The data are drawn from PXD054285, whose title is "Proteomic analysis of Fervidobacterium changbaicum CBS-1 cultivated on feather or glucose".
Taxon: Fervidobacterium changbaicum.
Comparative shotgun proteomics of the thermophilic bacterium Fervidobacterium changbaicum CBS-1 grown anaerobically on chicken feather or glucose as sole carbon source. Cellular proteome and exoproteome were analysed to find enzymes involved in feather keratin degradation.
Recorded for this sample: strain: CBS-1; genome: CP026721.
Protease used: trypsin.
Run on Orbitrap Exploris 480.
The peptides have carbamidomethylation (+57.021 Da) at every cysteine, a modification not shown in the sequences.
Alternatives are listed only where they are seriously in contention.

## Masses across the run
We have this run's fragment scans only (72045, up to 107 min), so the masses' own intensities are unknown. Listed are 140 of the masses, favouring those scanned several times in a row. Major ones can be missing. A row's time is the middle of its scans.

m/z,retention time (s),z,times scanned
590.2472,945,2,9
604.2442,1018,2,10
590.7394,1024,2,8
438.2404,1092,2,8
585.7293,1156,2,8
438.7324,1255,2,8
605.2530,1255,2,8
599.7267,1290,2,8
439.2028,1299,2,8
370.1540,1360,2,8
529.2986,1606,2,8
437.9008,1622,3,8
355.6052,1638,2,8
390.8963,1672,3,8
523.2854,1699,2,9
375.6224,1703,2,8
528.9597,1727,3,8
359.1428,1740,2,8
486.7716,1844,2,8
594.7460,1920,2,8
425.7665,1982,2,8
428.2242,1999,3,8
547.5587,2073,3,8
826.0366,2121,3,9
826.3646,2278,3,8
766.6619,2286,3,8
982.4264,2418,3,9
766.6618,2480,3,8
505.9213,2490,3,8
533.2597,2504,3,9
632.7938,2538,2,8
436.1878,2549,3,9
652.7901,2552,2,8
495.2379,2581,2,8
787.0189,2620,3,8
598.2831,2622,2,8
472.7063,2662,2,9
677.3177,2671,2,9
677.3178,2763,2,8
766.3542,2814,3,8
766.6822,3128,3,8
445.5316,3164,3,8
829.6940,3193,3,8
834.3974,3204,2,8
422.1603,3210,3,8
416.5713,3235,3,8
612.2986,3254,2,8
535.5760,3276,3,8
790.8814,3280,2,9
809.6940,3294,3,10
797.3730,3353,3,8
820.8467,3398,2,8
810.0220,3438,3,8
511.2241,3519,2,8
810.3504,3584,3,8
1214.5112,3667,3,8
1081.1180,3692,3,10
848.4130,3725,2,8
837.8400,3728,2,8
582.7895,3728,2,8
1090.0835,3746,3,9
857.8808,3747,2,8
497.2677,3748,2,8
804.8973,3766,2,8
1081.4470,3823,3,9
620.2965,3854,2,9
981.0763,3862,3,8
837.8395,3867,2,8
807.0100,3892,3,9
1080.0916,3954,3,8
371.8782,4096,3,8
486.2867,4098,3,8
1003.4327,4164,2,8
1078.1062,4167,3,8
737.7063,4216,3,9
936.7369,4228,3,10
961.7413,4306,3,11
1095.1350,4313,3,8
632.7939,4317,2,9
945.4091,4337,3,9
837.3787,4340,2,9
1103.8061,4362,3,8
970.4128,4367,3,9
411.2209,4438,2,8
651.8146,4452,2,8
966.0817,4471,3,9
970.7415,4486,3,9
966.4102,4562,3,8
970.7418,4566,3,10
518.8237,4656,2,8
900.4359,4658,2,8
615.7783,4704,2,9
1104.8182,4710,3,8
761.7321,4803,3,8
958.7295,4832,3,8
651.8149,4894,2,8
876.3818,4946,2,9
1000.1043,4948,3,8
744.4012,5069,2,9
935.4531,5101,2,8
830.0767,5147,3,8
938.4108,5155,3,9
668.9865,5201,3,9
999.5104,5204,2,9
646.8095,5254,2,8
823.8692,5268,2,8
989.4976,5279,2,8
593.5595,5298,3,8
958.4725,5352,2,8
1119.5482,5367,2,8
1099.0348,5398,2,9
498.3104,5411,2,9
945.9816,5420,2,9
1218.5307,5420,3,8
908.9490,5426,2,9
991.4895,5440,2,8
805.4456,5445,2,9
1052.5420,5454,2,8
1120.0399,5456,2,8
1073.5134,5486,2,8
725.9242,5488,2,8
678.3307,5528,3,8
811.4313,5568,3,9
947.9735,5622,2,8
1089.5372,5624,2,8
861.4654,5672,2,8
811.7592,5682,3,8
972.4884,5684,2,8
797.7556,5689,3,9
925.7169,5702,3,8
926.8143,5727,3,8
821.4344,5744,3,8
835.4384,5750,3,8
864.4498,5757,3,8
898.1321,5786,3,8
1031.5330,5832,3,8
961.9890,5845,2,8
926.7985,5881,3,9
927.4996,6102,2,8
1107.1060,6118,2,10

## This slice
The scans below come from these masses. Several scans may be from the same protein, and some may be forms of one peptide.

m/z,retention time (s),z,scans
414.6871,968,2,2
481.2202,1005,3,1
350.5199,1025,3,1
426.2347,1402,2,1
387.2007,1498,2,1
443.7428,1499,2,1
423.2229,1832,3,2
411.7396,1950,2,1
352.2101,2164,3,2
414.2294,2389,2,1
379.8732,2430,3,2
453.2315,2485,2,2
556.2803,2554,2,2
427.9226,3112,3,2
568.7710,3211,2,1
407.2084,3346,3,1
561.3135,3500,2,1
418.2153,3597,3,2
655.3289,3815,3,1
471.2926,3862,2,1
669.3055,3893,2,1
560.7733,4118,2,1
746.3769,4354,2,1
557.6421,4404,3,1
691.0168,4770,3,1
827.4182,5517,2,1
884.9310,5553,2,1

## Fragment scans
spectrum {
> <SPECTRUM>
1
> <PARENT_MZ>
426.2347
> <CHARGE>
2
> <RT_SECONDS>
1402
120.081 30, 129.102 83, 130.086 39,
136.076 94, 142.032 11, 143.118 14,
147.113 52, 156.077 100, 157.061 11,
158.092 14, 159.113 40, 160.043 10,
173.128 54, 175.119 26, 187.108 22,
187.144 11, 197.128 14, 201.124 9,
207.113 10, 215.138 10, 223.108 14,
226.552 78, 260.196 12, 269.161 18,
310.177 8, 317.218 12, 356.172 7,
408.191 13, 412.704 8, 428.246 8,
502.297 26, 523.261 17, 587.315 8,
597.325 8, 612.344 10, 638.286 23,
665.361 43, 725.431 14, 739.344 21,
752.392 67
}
ID: VSYGQGLK (99%)
From: Flavin-dependent thymidylate synthase (thyX, A0ABX5QUC6)
Ion assignments: y1 +K at 147.11, y2 +L at 260.20, y3 +G at 317.22, y5 +GQ at 502.30, y6 +Y at 665.36, y7 +S at 752.39, b2 +VS at 187.11, y1-18 at 129.10, y1-17 at 130.09, y4-17 at 428.25, a2 at 159.11, imm(Y) at 136.08

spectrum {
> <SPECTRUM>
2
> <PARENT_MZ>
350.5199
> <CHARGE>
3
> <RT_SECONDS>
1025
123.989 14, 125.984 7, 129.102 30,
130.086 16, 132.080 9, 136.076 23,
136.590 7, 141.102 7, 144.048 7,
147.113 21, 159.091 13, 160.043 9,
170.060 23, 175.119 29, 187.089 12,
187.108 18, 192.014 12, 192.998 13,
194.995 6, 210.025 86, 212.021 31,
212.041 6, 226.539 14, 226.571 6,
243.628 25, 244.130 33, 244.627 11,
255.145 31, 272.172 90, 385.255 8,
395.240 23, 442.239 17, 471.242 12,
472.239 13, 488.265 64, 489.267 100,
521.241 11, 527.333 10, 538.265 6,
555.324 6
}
ID: WIEM[+15.9949]AQKK (60%); alternatively anything else (40%)
From: Urocanate hydratase (hutU, A0ABX5QSJ1), if the peptide is right
Ion assignments: y1 +K at 147.11, y1-18 at 129.10, y1-17 at 130.09, y3-18 at 385.26, a2 at 272.17, imm(W) at 159.09

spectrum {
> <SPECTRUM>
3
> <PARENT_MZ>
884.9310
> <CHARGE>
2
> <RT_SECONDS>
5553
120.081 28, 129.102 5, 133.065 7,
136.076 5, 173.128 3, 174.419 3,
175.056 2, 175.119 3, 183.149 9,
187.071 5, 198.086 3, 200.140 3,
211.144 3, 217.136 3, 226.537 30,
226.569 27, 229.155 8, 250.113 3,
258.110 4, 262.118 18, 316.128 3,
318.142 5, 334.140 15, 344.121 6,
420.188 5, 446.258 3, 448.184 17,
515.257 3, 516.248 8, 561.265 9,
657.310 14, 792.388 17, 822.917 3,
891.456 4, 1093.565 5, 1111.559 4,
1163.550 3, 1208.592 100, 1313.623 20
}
ID: DAFNIPGYVPEYIRD (99%)
From: Urocanate hydratase (hutU, A0ABX5QSJ1)
Ion assignments: y6 at 792.39, y7 +V at 891.46, y10 +PGY at 1208.59, b2 +DA at 187.07, b3 +F at 334.14, b4 +N at 448.18, b5 +I at 561.27, b3-18 at 316.13, a4 at 420.19, int(IP-28) at 183.15, int(IP) at 211.14, int(FN) at 262.12, int(PGY) at 318.14, imm(F) at 120.08, imm(Y) at 136.08

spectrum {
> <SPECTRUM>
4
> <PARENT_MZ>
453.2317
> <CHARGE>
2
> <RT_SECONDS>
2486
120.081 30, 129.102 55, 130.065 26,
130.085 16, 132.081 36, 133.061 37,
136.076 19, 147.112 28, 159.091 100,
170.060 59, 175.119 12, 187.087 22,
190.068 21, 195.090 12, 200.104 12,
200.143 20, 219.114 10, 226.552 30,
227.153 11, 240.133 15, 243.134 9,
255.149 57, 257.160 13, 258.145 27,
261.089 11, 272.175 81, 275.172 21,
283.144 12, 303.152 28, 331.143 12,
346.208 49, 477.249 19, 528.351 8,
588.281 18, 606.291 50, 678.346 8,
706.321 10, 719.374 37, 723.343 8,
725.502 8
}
ID: WIEMAQK (99%)
From: Urocanate hydratase (hutU, A0ABX5QSJ1)
Ion assignments: y1 +K at 147.11, y2 +Q at 275.17, y3 +A at 346.21, y4 +M at 477.25, y5 +E at 606.29, y6 +I at 719.37, y1-18 at 129.10, y1-17 at 130.09, y2-18 at 257.16, y2-17 at 258.15, y5-18 at 588.28, a2 at 272.18, int(AQ) at 200.10, int(IE) at 243.13, int(EM) at 261.09, int(MAQ) at 331.14, imm(W) at 159.09

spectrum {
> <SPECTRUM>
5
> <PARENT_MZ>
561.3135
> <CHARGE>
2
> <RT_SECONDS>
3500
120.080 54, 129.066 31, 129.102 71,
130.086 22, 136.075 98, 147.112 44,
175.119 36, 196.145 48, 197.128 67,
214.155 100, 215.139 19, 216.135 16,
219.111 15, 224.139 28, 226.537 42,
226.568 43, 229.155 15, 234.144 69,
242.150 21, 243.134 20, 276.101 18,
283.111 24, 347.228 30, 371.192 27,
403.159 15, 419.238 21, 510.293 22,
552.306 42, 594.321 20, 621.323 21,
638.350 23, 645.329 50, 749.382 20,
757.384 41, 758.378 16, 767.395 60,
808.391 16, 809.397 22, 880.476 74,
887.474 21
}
ID: QILEQYLSK (99%)
From: Tm0771-like C-terminal domain-containing protein (CBS1_09190, A0ABX5QTN7)
Ion assignments: y1 +K at 147.11, y2 +S at 234.14, y3 +L at 347.23, y4 +Y at 510.29, y5 +Q at 638.35, y6 +E at 767.40, y7 +L at 880.48, b2 +QI at 242.15, y1-18 at 129.10, y1-17 at 130.09, y2-18 at 216.14, y5-17 at 621.32, y6-18 at 749.38, b2-18 at 224.14, b5-18 at 594.32, b6-18 at 757.38, b6-17 at 758.38, a2 at 214.16, precursor-18^2+ at 552.31, int(LE-28) at 215.14, int(LE) at 243.13, int(LEQ) at 371.19, imm(Y) at 136.08

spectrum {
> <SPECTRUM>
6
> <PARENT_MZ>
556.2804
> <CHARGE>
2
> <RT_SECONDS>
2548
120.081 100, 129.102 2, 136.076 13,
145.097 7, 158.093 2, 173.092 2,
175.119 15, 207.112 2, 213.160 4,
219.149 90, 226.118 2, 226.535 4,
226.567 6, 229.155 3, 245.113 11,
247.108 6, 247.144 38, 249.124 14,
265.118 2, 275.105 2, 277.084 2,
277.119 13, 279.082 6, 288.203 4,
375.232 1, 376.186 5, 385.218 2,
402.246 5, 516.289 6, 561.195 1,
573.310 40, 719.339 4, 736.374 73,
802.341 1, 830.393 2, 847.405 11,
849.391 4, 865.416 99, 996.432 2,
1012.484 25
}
ID: VFEYGNNIR (99%)
From: Urocanate hydratase (hutU, A0ABX5QSJ1)
Ion assignments: y1 +R at 175.12, y2 +I at 288.20, y3 +N at 402.25, y4 +N at 516.29, y5 +G at 573.31, y6 +Y at 736.37, y7 +E at 865.42, y8 +F at 1012.48, b2 +VF at 247.14, b3 +E at 376.19, y1-17 at 158.09, y3-17 at 385.22, y7-18 at 847.41, a2 at 219.15, int(FE-28) at 249.12, int(FE) at 277.12, imm(F) at 120.08, imm(Y) at 136.08

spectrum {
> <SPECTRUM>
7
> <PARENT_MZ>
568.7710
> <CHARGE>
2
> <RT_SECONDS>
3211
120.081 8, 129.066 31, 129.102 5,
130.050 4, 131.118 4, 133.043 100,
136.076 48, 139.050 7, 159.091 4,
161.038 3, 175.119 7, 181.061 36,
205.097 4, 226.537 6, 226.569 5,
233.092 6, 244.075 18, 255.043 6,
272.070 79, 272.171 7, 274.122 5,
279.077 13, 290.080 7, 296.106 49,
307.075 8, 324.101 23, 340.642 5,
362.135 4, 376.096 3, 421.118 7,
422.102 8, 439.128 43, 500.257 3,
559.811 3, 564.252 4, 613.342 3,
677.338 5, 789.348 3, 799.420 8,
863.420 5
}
ID: ICWLGM[+15.9949]GQR (90%)
From: Urocanate hydratase (hutU, A0ABX5QSJ1)
Ion assignments: y1 +R at 175.12, y5 at 564.25, y6 +L at 677.34, y7 +W at 863.42, b2 +IC at 274.12, y5-64 at 500.26, y6-64 at 613.34, y7-64 at 799.42, imm(C(cam)) at 133.04, imm(W) at 159.09

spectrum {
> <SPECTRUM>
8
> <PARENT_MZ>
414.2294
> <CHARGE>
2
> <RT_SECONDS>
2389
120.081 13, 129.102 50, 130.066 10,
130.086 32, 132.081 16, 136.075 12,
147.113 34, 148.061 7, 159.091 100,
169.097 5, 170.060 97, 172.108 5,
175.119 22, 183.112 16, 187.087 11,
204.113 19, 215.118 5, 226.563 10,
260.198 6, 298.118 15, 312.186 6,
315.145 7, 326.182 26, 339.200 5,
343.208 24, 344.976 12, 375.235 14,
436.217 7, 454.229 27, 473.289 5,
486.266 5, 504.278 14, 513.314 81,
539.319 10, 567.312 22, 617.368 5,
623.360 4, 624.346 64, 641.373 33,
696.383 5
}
ID: WQGLPAR (99%)
From: Urocanate hydratase (hutU, A0ABX5QSJ1)
Ion assignments: y1 +R at 175.12, y3 +PA at 343.21, y5 +GL at 513.31, y6 +Q at 641.37, b2 +WQ at 315.15, y3-17 at 326.18, y6-17 at 624.35, b2-17 at 298.12, int(PA) at 169.10, int(GLPA) at 339.20, imm(W) at 159.09

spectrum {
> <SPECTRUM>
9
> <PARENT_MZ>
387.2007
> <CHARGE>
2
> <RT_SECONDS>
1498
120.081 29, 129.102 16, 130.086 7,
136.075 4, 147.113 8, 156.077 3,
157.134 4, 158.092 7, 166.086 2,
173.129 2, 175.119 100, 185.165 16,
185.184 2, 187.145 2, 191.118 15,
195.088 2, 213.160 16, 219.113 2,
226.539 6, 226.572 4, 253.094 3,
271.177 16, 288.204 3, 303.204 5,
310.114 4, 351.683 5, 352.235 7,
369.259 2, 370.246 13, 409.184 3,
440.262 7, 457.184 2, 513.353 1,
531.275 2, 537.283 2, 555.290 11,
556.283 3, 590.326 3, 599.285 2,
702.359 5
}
ID: AFDHGVK (99%)
From: Urocanate hydratase (hutU, A0ABX5QSJ1)
Ion assignments: y1 +K at 147.11, y3 +GV at 303.20, y4 +H at 440.26, y5 +D at 555.29, y6 +F at 702.36, y6^2+ at 351.68, b2 +AF at 219.11, y1-18 at 129.10, y1-17 at 130.09, y5-18 at 537.28, a2 at 191.12, int(DHG) at 310.11, int(DHGV) at 409.18, int(FDHG) at 457.18, imm(F) at 120.08

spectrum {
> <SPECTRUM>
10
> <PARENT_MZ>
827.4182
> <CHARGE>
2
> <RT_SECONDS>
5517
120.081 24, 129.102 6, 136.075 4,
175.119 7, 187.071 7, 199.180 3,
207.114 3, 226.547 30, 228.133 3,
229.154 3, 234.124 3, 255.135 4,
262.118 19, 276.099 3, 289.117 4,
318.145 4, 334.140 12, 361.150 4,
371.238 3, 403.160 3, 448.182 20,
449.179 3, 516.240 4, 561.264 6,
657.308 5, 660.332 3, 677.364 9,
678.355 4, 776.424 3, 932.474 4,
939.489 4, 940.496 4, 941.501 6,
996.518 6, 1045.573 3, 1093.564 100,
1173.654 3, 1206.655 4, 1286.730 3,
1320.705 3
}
Against scan 3, the neutral mass is about 115.03 Da lighter. The peaks in common include that scan's b2, b3, b4 and b5. Moved by the same mass: that scan's y6 to 677.36 (y5 here), y7 to 776.42 (y6 here), y10 to 1093.56 (y9 here).
ID: DAFNIPGYVPEYIR (99%)
From: Urocanate hydratase (hutU, A0ABX5QSJ1)
Ion assignments: y1 +R at 175.12, y5 at 677.36, y6 +V at 776.42, y7 +Y at 939.49, y8 +G at 996.52, y9 +P at 1093.56, y10 +I at 1206.66, y11 +N at 1320.71, b2 +DA at 187.07, b3 +F at 334.14, b4 +N at 448.18, b5 +I at 561.26, y5-17 at 660.33, int(NI) at 228.13, int(FN-28) at 234.12, int(FN) at 262.12, int(PGY) at 318.15, imm(F) at 120.08, imm(Y) at 136.08, y7 M+1 at 940.50

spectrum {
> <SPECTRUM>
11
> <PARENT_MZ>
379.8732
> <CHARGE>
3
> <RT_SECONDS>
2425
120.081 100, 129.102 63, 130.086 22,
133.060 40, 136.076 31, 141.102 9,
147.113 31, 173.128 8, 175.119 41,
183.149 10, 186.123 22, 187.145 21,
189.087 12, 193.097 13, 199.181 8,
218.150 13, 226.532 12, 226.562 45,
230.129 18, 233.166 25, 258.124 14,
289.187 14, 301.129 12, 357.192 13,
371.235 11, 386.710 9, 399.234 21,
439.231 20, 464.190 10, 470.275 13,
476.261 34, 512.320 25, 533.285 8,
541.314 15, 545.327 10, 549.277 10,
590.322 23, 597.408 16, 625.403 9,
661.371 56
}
ID: LFSEGKGPFR (60%); alternatively anything else (40%)
From: Urocanate hydratase (hutU, A0ABX5QSJ1), if the peptide is right
Ion assignments: y1 +R at 175.12, y4 +GPF at 476.26, y6 +GK at 661.37, y8^2+ +SE at 439.23, y7-18^2+ at 386.71, a2 at 233.17, imm(F) at 120.08

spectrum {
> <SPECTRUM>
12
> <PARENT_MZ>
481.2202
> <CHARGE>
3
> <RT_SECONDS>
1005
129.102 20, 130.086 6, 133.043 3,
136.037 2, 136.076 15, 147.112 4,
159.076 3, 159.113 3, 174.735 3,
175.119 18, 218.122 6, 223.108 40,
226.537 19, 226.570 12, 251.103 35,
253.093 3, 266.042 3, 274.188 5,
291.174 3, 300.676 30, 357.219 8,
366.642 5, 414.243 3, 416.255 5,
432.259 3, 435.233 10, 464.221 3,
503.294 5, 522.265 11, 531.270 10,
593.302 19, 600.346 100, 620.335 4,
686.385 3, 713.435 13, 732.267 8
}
ID: DHHDTGSVASPYR (90%)
From: Urocanate hydratase (hutU, A0ABX5QSJ1)
Ion assignments: y1 +R at 175.12, y3 +PY at 435.23, y3^2+ at 218.12, y4 +S at 522.27, y5 +A at 593.30, b2 +DH at 253.09, b7-18 at 732.27, b7-18^2+ at 366.64, imm(Y) at 136.08

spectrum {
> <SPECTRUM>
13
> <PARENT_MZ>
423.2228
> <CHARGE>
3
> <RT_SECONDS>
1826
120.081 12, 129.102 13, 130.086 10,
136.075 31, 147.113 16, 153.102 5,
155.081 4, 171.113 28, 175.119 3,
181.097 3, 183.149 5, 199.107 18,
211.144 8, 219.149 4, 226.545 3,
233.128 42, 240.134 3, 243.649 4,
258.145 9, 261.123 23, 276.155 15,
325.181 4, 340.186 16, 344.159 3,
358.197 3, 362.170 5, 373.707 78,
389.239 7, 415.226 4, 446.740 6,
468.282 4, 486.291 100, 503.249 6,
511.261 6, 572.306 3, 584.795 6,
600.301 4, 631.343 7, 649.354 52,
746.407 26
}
ID: VFEYGNNIRR (90%)
From: Urocanate hydratase (hutU, A0ABX5QSJ1)
Ion assignments: y1 +R at 175.12, y7^2+ at 446.74, y8^2+ +E at 511.26, y9^2+ +F at 584.80, a2 at 219.15, imm(F) at 120.08, imm(Y) at 136.08

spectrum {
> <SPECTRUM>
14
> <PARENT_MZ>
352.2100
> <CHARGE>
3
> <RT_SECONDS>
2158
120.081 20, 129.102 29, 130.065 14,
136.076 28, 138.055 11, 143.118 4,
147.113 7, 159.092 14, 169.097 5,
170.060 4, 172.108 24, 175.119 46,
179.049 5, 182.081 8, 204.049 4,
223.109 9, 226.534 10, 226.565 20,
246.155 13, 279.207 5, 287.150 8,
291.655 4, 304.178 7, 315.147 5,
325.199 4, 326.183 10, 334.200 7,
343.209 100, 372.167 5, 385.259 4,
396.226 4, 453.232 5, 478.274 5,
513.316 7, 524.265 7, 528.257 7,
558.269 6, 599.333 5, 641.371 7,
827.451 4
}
Against scan 8, the neutral mass is about 227.16 Da heavier. Recurring here: that scan's y1, y3, y5 and y6.
ID: VKWQGLPAR (99%)
From: Urocanate hydratase (hutU, A0ABX5QSJ1)
Ion assignments: y1 +R at 175.12, y2 +A at 246.16, y3 +P at 343.21, y3^2+ at 172.11, y5 +GL at 513.32, y6 +Q at 641.37, y7 +W at 827.45, y8^2+ +K at 478.27, b5 at 599.33, y3-18 at 325.20, y3-17 at 326.18, b5-17^2+ at 291.66, b7-18^2+ at 396.23, int(PA) at 169.10, int(WQ-28) at 287.15, int(WQ) at 315.15, int(WQG) at 372.17, imm(W) at 159.09

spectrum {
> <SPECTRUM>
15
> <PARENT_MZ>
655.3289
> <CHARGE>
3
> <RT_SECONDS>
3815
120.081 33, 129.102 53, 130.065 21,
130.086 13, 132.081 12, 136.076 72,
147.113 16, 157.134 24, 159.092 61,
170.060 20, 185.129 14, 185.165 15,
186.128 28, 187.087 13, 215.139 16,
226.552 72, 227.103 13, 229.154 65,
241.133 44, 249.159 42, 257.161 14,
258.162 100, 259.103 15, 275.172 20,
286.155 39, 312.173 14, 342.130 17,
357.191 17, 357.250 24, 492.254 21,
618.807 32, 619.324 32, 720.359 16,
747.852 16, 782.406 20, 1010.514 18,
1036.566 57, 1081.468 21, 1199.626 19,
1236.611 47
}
ID: WVALSGNPEDIYKTDQK (99%)
From: Urocanate hydratase (hutU, A0ABX5QSJ1)
Ion assignments: y1 +K at 147.11, y2 +Q at 275.17, y6 at 782.41, y8 +DI at 1010.51, y10 +PE at 1236.61, y10^2+ at 618.81, y13^2+ +SGN at 747.85, b2 +WV at 286.16, b3 +A at 357.19, y1-18 at 129.10, y1-17 at 130.09, y2-18 at 257.16, y3-17^2+ at 187.09, a2 at 258.16, int(AL-28) at 157.13, int(AL) at 185.13, int(PE) at 227.10, int(SGN) at 259.10, int(PED) at 342.13, imm(Y) at 136.08, imm(W) at 159.09

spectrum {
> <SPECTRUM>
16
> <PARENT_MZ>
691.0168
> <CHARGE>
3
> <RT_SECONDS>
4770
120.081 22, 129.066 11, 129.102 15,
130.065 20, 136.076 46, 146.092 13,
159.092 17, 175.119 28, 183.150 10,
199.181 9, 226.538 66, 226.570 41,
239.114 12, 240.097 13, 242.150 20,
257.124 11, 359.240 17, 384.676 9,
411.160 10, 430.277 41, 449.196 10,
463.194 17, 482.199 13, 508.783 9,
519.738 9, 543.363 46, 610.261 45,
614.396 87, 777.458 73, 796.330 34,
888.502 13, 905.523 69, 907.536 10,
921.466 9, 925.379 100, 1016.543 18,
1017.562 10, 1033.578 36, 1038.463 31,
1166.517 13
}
ID: ADSHAQWEIQQYAIAIAR (99%)
From: Flavin-dependent thymidylate synthase (thyX, A0ABX5QUC6)
Ion assignments: y1 +R at 175.12, y3 +IA at 359.24, y4 +A at 430.28, y5 +I at 543.36, y6 +A at 614.40, y7 +Y at 777.46, y8 +Q at 905.52, y9 +Q at 1033.58, b4 at 411.16, b5 +A at 482.20, b6 +Q at 610.26, b7 +W at 796.33, b8 +E at 925.38, b8^2+ at 463.19, b9 +I at 1038.46, b9^2+ at 519.74, b10 +Q at 1166.52, y8-17 at 888.50, y9-17 at 1016.54, y9-17^2+ at 508.78, int(IQ) at 242.15, int(QQ) at 257.12, imm(Y) at 136.08, imm(W) at 159.09

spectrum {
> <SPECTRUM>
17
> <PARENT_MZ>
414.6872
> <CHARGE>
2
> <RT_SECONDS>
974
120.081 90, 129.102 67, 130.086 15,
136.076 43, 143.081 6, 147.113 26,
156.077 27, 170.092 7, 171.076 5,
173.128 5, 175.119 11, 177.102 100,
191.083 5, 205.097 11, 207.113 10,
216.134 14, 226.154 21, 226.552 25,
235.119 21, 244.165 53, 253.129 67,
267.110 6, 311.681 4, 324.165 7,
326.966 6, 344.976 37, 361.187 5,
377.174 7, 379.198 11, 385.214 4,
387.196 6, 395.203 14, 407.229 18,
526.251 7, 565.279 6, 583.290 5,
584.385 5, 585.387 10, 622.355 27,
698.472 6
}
ID: none found

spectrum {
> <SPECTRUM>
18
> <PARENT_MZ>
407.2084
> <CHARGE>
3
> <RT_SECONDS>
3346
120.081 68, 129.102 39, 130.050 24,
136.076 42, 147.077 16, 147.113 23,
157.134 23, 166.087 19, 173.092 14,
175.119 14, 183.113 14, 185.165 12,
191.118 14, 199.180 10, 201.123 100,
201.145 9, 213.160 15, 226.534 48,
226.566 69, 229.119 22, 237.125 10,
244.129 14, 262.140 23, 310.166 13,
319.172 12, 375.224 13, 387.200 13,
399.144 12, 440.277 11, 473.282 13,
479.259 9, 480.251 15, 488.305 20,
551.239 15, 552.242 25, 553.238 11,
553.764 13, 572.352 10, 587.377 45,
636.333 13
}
ID: LAFDHGVKDAF (90%)
From: Urocanate hydratase (hutU, A0ABX5QSJ1)
Ion assignments: y1 +F at 166.09, y2 +A at 237.13, y4 +KD at 480.25, y6 +GV at 636.33, y7^2+ +H at 387.20, y10^2+ +AFD at 553.76, a2 at 157.13, imm(F) at 120.08

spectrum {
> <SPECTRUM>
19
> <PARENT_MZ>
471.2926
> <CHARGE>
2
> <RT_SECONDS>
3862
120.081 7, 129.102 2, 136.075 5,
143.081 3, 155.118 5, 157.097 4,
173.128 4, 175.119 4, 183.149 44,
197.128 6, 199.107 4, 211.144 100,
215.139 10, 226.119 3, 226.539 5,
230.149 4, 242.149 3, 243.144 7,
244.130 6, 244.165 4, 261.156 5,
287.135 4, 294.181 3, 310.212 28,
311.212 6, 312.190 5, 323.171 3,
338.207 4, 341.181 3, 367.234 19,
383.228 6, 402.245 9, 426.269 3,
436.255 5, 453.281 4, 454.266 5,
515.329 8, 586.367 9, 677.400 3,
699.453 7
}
ID: ELLALGVAR (90%)
From: Flavin-dependent thymidylate synthase (thyX, A0ABX5QUC6)
Ion assignments: y1 +R at 175.12, y4 +GVA at 402.25, y5 +L at 515.33, y6 +A at 586.37, y7 +L at 699.45, b3-18 at 338.21, a2 at 215.14

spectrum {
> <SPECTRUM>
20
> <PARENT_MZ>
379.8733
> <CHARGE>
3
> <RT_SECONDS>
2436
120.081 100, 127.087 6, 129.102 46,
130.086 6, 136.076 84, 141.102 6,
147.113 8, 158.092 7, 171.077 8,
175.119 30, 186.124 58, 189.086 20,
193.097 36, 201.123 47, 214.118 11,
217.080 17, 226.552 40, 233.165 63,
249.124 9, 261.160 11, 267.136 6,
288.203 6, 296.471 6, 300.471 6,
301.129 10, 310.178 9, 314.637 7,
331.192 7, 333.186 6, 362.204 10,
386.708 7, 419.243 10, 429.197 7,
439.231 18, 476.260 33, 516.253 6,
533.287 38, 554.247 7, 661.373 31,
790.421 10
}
ID: LFSEGKGPFR (95%)
From: Urocanate hydratase (hutU, A0ABX5QSJ1)
Ion assignments: y1 +R at 175.12, y3 +PF at 419.24, y4 +G at 476.26, y6 +GK at 661.37, y6^2+ at 331.19, y7 +E at 790.42, y8^2+ +S at 439.23, b2 +LF at 261.16, y1-17 at 158.09, y7-18^2+ at 386.71, a2 at 233.17, imm(F) at 120.08

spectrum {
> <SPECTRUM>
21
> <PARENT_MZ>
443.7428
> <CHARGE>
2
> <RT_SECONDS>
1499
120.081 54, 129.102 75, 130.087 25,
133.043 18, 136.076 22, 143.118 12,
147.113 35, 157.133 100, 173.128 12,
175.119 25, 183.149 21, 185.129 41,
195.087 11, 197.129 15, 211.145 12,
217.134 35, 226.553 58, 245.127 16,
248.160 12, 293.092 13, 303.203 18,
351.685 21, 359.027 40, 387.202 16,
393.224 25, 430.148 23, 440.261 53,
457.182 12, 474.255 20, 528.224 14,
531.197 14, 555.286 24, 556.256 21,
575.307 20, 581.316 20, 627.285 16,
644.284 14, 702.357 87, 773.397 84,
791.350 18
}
Relative to scan 9, the neutral mass is about 113.08 Da heavier. Recurring here: that scan's y1, y3, y4, y5, y6 and y6^2+.
ID: LAFDHGVK (99%)
From: Urocanate hydratase (hutU, A0ABX5QSJ1)
Ion assignments: y1 +K at 147.11, y3 +GV at 303.20, y4 +H at 440.26, y5 +D at 555.29, y6 +F at 702.36, y6^2+ at 351.69, y7 +A at 773.40, y7^2+ at 387.20, b2 +LA at 185.13, y1-18 at 129.10, y1-17 at 130.09, a2 at 157.13, int(HG) at 195.09, int(FDHG) at 457.18, imm(F) at 120.08

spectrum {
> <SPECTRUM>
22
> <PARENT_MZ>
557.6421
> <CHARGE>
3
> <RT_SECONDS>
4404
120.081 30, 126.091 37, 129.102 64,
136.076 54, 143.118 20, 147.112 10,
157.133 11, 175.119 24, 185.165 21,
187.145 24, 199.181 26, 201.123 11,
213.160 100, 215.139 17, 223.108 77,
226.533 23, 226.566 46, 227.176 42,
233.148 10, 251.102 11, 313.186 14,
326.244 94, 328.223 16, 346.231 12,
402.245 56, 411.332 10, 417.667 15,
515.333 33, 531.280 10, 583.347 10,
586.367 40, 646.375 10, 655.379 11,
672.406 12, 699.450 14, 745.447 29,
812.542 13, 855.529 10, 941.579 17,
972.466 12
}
Relative to scan 19, this peptide measures about 729.33 Da heavier. Recurring here: that scan's y1, y4, y5, y6 and y7.
ID: SYSTYKELLALGVAR (99%)
From: Flavin-dependent thymidylate synthase (thyX, A0ABX5QUC6)
Ion assignments: y1 +R at 175.12, y4 +GVA at 402.25, y5 +L at 515.33, y6 +A at 586.37, y7 +L at 699.45, y8 +L at 812.54, y9 +E at 941.58, b2 +SY at 251.10, b8 at 972.47, a2 at 223.11, imm(Y) at 136.08

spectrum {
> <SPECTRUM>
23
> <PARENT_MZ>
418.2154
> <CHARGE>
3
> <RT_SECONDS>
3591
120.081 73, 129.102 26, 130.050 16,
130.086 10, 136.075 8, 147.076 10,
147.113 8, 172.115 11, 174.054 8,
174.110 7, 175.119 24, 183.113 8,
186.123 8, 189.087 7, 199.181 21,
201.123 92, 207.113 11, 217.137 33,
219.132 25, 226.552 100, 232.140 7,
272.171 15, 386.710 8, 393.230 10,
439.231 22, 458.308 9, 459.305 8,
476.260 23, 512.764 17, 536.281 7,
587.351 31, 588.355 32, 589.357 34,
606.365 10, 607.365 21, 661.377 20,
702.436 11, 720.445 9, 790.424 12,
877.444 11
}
Against scan 20, this peptide measures about 115.03 Da heavier. The peaks in common include scan 20's y1, y4, y6, y7 and y8^2+.
ID: DLFSEGKGPFR (99%)
From: Urocanate hydratase (hutU, A0ABX5QSJ1)
Ion assignments: y1 +R at 175.12, y4 +GPF at 476.26, y6 +GK at 661.38, y7 +E at 790.42, y8 +S at 877.44, y8^2+ at 439.23, y9^2+ +F at 512.76, y7-18^2+ at 386.71, a2 at 201.12, imm(F) at 120.08

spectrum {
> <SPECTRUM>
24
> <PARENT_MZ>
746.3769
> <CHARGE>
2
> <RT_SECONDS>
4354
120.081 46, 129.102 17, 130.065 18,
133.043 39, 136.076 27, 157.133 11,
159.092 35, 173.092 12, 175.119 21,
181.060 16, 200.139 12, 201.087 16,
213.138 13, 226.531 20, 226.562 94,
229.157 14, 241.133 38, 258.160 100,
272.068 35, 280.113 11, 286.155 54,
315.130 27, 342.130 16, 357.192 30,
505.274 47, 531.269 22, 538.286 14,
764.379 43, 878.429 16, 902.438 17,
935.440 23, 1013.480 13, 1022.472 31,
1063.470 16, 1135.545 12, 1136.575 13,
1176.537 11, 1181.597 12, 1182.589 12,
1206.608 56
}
Against scan 15, this peptide measures about 472.23 Da lighter. Shared peaks include scan 15's b2 and b3. Moved by the same mass: that scan's y8 to 538.29 (y4 here), y10 to 764.38 (y6 here).
ID: WVALSGNPEDIYK (99%)
From: Urocanate hydratase (hutU, A0ABX5QSJ1)
Ion assignments: y4 at 538.29, y6 +PE at 764.38, y7 +N at 878.43, y8 +G at 935.44, y9 +S at 1022.47, y10 +L at 1135.55, y11 +A at 1206.61, b2 +WV at 286.16, b3 +A at 357.19, b11 at 1182.59, y1-18 at 129.10, a2 at 258.16, int(PED) at 342.13, imm(Y) at 136.08, imm(W) at 159.09

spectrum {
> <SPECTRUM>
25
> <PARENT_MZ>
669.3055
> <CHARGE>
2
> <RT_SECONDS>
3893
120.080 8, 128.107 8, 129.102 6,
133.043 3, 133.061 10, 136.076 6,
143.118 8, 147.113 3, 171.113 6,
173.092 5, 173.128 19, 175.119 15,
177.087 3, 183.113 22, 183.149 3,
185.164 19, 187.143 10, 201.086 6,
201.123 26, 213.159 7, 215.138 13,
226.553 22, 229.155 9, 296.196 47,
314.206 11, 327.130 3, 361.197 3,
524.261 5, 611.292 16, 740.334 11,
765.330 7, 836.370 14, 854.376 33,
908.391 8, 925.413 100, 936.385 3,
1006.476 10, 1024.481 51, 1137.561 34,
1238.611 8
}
ID: AEMGLAMNDMVR (85%); alternatively anything else (15%)
From: Urocanate hydratase (hutU, A0ABX5QSJ1)
Ion assignments: y1 +R at 175.12, y6 at 765.33, y7 +A at 836.37, y9 +GL at 1006.48, b2 +AE at 201.09, a2 at 173.09
Further peaks fit a co-eluting peptide: VTLVANESYWR (2+), giving b2 at 201.12, b3 at 314.21, y2 at 361.20, y3 at 524.26, y4 at 611.29, y5 at 740.33, y6 at 854.38, y7 at 925.41, y8 at 1024.48, y9 at 1137.56, y10 at 1238.61

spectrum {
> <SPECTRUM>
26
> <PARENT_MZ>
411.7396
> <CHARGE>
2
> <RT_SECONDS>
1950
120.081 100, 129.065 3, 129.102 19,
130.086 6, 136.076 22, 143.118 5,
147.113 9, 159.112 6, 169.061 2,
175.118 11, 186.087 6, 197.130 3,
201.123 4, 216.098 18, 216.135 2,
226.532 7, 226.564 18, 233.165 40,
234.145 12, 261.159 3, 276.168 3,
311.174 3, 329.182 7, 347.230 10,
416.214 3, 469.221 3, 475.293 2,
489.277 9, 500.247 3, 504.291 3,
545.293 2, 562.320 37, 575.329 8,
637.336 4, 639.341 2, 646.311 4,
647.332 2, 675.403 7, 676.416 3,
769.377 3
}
ID: FISQLSK (95%)
From: Tm0771-like C-terminal domain-containing protein (CBS1_09190, A0ABX5QTN7)
Ion assignments: y1 +K at 147.11, y2 +S at 234.15, y3 +L at 347.23, y5 +SQ at 562.32, y6 +I at 675.40, b2 +FI at 261.16, y1-18 at 129.10, y1-17 at 130.09, y2-18 at 216.14, y5-17 at 545.29, a2 at 233.17, int(IS) at 201.12, int(SQ) at 216.10, int(ISQ-18) at 311.17, int(ISQ) at 329.18, int(SQLS) at 416.21, imm(F) at 120.08

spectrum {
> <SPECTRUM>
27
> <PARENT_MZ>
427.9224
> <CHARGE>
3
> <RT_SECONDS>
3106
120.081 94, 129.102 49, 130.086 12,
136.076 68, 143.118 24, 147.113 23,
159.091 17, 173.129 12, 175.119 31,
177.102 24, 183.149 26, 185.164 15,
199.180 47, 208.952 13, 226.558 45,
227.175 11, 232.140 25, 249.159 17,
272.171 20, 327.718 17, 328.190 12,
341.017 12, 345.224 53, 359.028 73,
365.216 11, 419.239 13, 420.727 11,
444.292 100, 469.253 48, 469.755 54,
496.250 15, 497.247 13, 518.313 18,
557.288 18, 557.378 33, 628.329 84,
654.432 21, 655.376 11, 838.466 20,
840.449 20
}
ID: KGELEAPIVIGR (99%)
From: Urocanate hydratase (hutU, A0ABX5QSJ1)
Ion assignments: y1 +R at 175.12, y2 +G at 232.14, y3 +I at 345.22, y4 +V at 444.29, y5 +I at 557.38, y6 +P at 654.43, y6^2+ at 327.72, b5 at 557.29, b6 +A at 628.33, b8 +PI at 838.47

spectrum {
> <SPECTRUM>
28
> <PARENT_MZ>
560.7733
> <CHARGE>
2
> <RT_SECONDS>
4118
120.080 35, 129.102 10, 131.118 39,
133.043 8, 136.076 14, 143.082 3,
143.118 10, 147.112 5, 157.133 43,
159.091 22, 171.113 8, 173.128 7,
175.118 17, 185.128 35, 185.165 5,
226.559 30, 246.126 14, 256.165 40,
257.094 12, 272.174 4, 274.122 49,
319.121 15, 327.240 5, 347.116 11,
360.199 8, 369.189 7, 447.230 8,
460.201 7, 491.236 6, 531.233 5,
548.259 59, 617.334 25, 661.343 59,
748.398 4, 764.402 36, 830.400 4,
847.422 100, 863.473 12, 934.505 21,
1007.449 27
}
Compared with scan 7, this peptide measures about 16.00 Da lighter. Shared peaks include scan 7's b2 and y1. Moved by the same mass: that scan's y5 to 548.26, y6 to 661.34, y7 to 847.42.
ID: ICWLGMGQR (99%)
From: Urocanate hydratase (hutU, A0ABX5QSJ1)
Ion assignments: y1 +R at 175.12, y3 +GQ at 360.20, y4 +M at 491.24, y4^2+ at 246.13, y5 +G at 548.26, y6 +L at 661.34, y7 +W at 847.42, y8 +C at 1007.45, b2 +IC at 274.12, b3 +W at 460.20, y5-17 at 531.23, y7-17 at 830.40, int(LG-28) at 143.12, int(LG) at 171.11, int(CW-28) at 319.12, int(CW) at 347.12, imm(C(cam)) at 133.04, imm(W) at 159.09
Further peaks fit a co-eluting peptide: AIAVFGLGNTR (2+), giving b2 at 185.13, b3 at 256.17, y4 at 447.23, y6 at 617.33, y7 at 764.40, y8 at 863.47, y9 at 934.51

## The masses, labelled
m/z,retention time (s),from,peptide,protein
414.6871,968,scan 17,unassigned,-
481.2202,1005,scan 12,DHHDTGSVASPYR,hutU
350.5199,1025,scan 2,WIEM[+15.9949]AQKK (uncertain),"hutU, if the peptide is right"
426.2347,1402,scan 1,VSYGQGLK,thyX
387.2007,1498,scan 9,AFDHGVK,hutU
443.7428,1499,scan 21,LAFDHGVK,hutU
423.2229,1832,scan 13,VFEYGNNIRR,hutU
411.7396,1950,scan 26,FISQLSK,Tm0771-like C-terminal domain-containing protein (A0ABX5QTN7)
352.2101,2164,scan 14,VKWQGLPAR,hutU
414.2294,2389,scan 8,WQGLPAR,hutU
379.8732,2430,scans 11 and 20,LFSEGKGPFR,hutU
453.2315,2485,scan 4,WIEMAQK,hutU
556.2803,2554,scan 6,VFEYGNNIR,hutU
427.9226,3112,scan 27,KGELEAPIVIGR,hutU
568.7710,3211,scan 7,ICWLGM[+15.9949]GQR,hutU
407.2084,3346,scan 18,LAFDHGVKDAF,hutU
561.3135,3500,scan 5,QILEQYLSK,Tm0771-like C-terminal domain-containing protein (A0ABX5QTN7)
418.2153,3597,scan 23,DLFSEGKGPFR,hutU
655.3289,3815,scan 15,WVALSGNPEDIYKTDQK,hutU
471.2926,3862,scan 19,ELLALGVAR,thyX
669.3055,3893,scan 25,AEMGLAMNDMVR,hutU
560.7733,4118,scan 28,ICWLGMGQR,hutU
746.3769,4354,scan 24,WVALSGNPEDIYK,hutU
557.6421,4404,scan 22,SYSTYKELLALGVAR,thyX
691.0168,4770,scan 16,ADSHAQWEIQQYAIAIAR,thyX
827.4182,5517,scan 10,DAFNIPGYVPEYIR,hutU
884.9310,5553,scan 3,DAFNIPGYVPEYIRD,hutU

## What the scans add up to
- Scans 1, 16, 19 and 22: 4 peptides of Flavin-dependent thymidylate synthase (thyX, A0ABX5QUC6). These scans cover residues 30-37, 140-154 and 186-203 of its 228 residues.
- Scans 3, 4, 6, 7, 8, 9, 10, 12, 13, 14, 15, 18, 20, 21, 23, 24, 25, 27 and 28: 18 peptides of Urocanate hydratase (hutU, A0ABX5QSJ1). These scans cover residues 313-372, 386-392 and 394-448 of its 554 residues. Scans 2 and 11 may belong here too.
- Scans 5 and 26: 2 peptides of Tm0771-like C-terminal domain-containing protein (CBS1_09190, A0ABX5QTN7). These scans cover residues 190-198 and 206-212 of its 277 residues.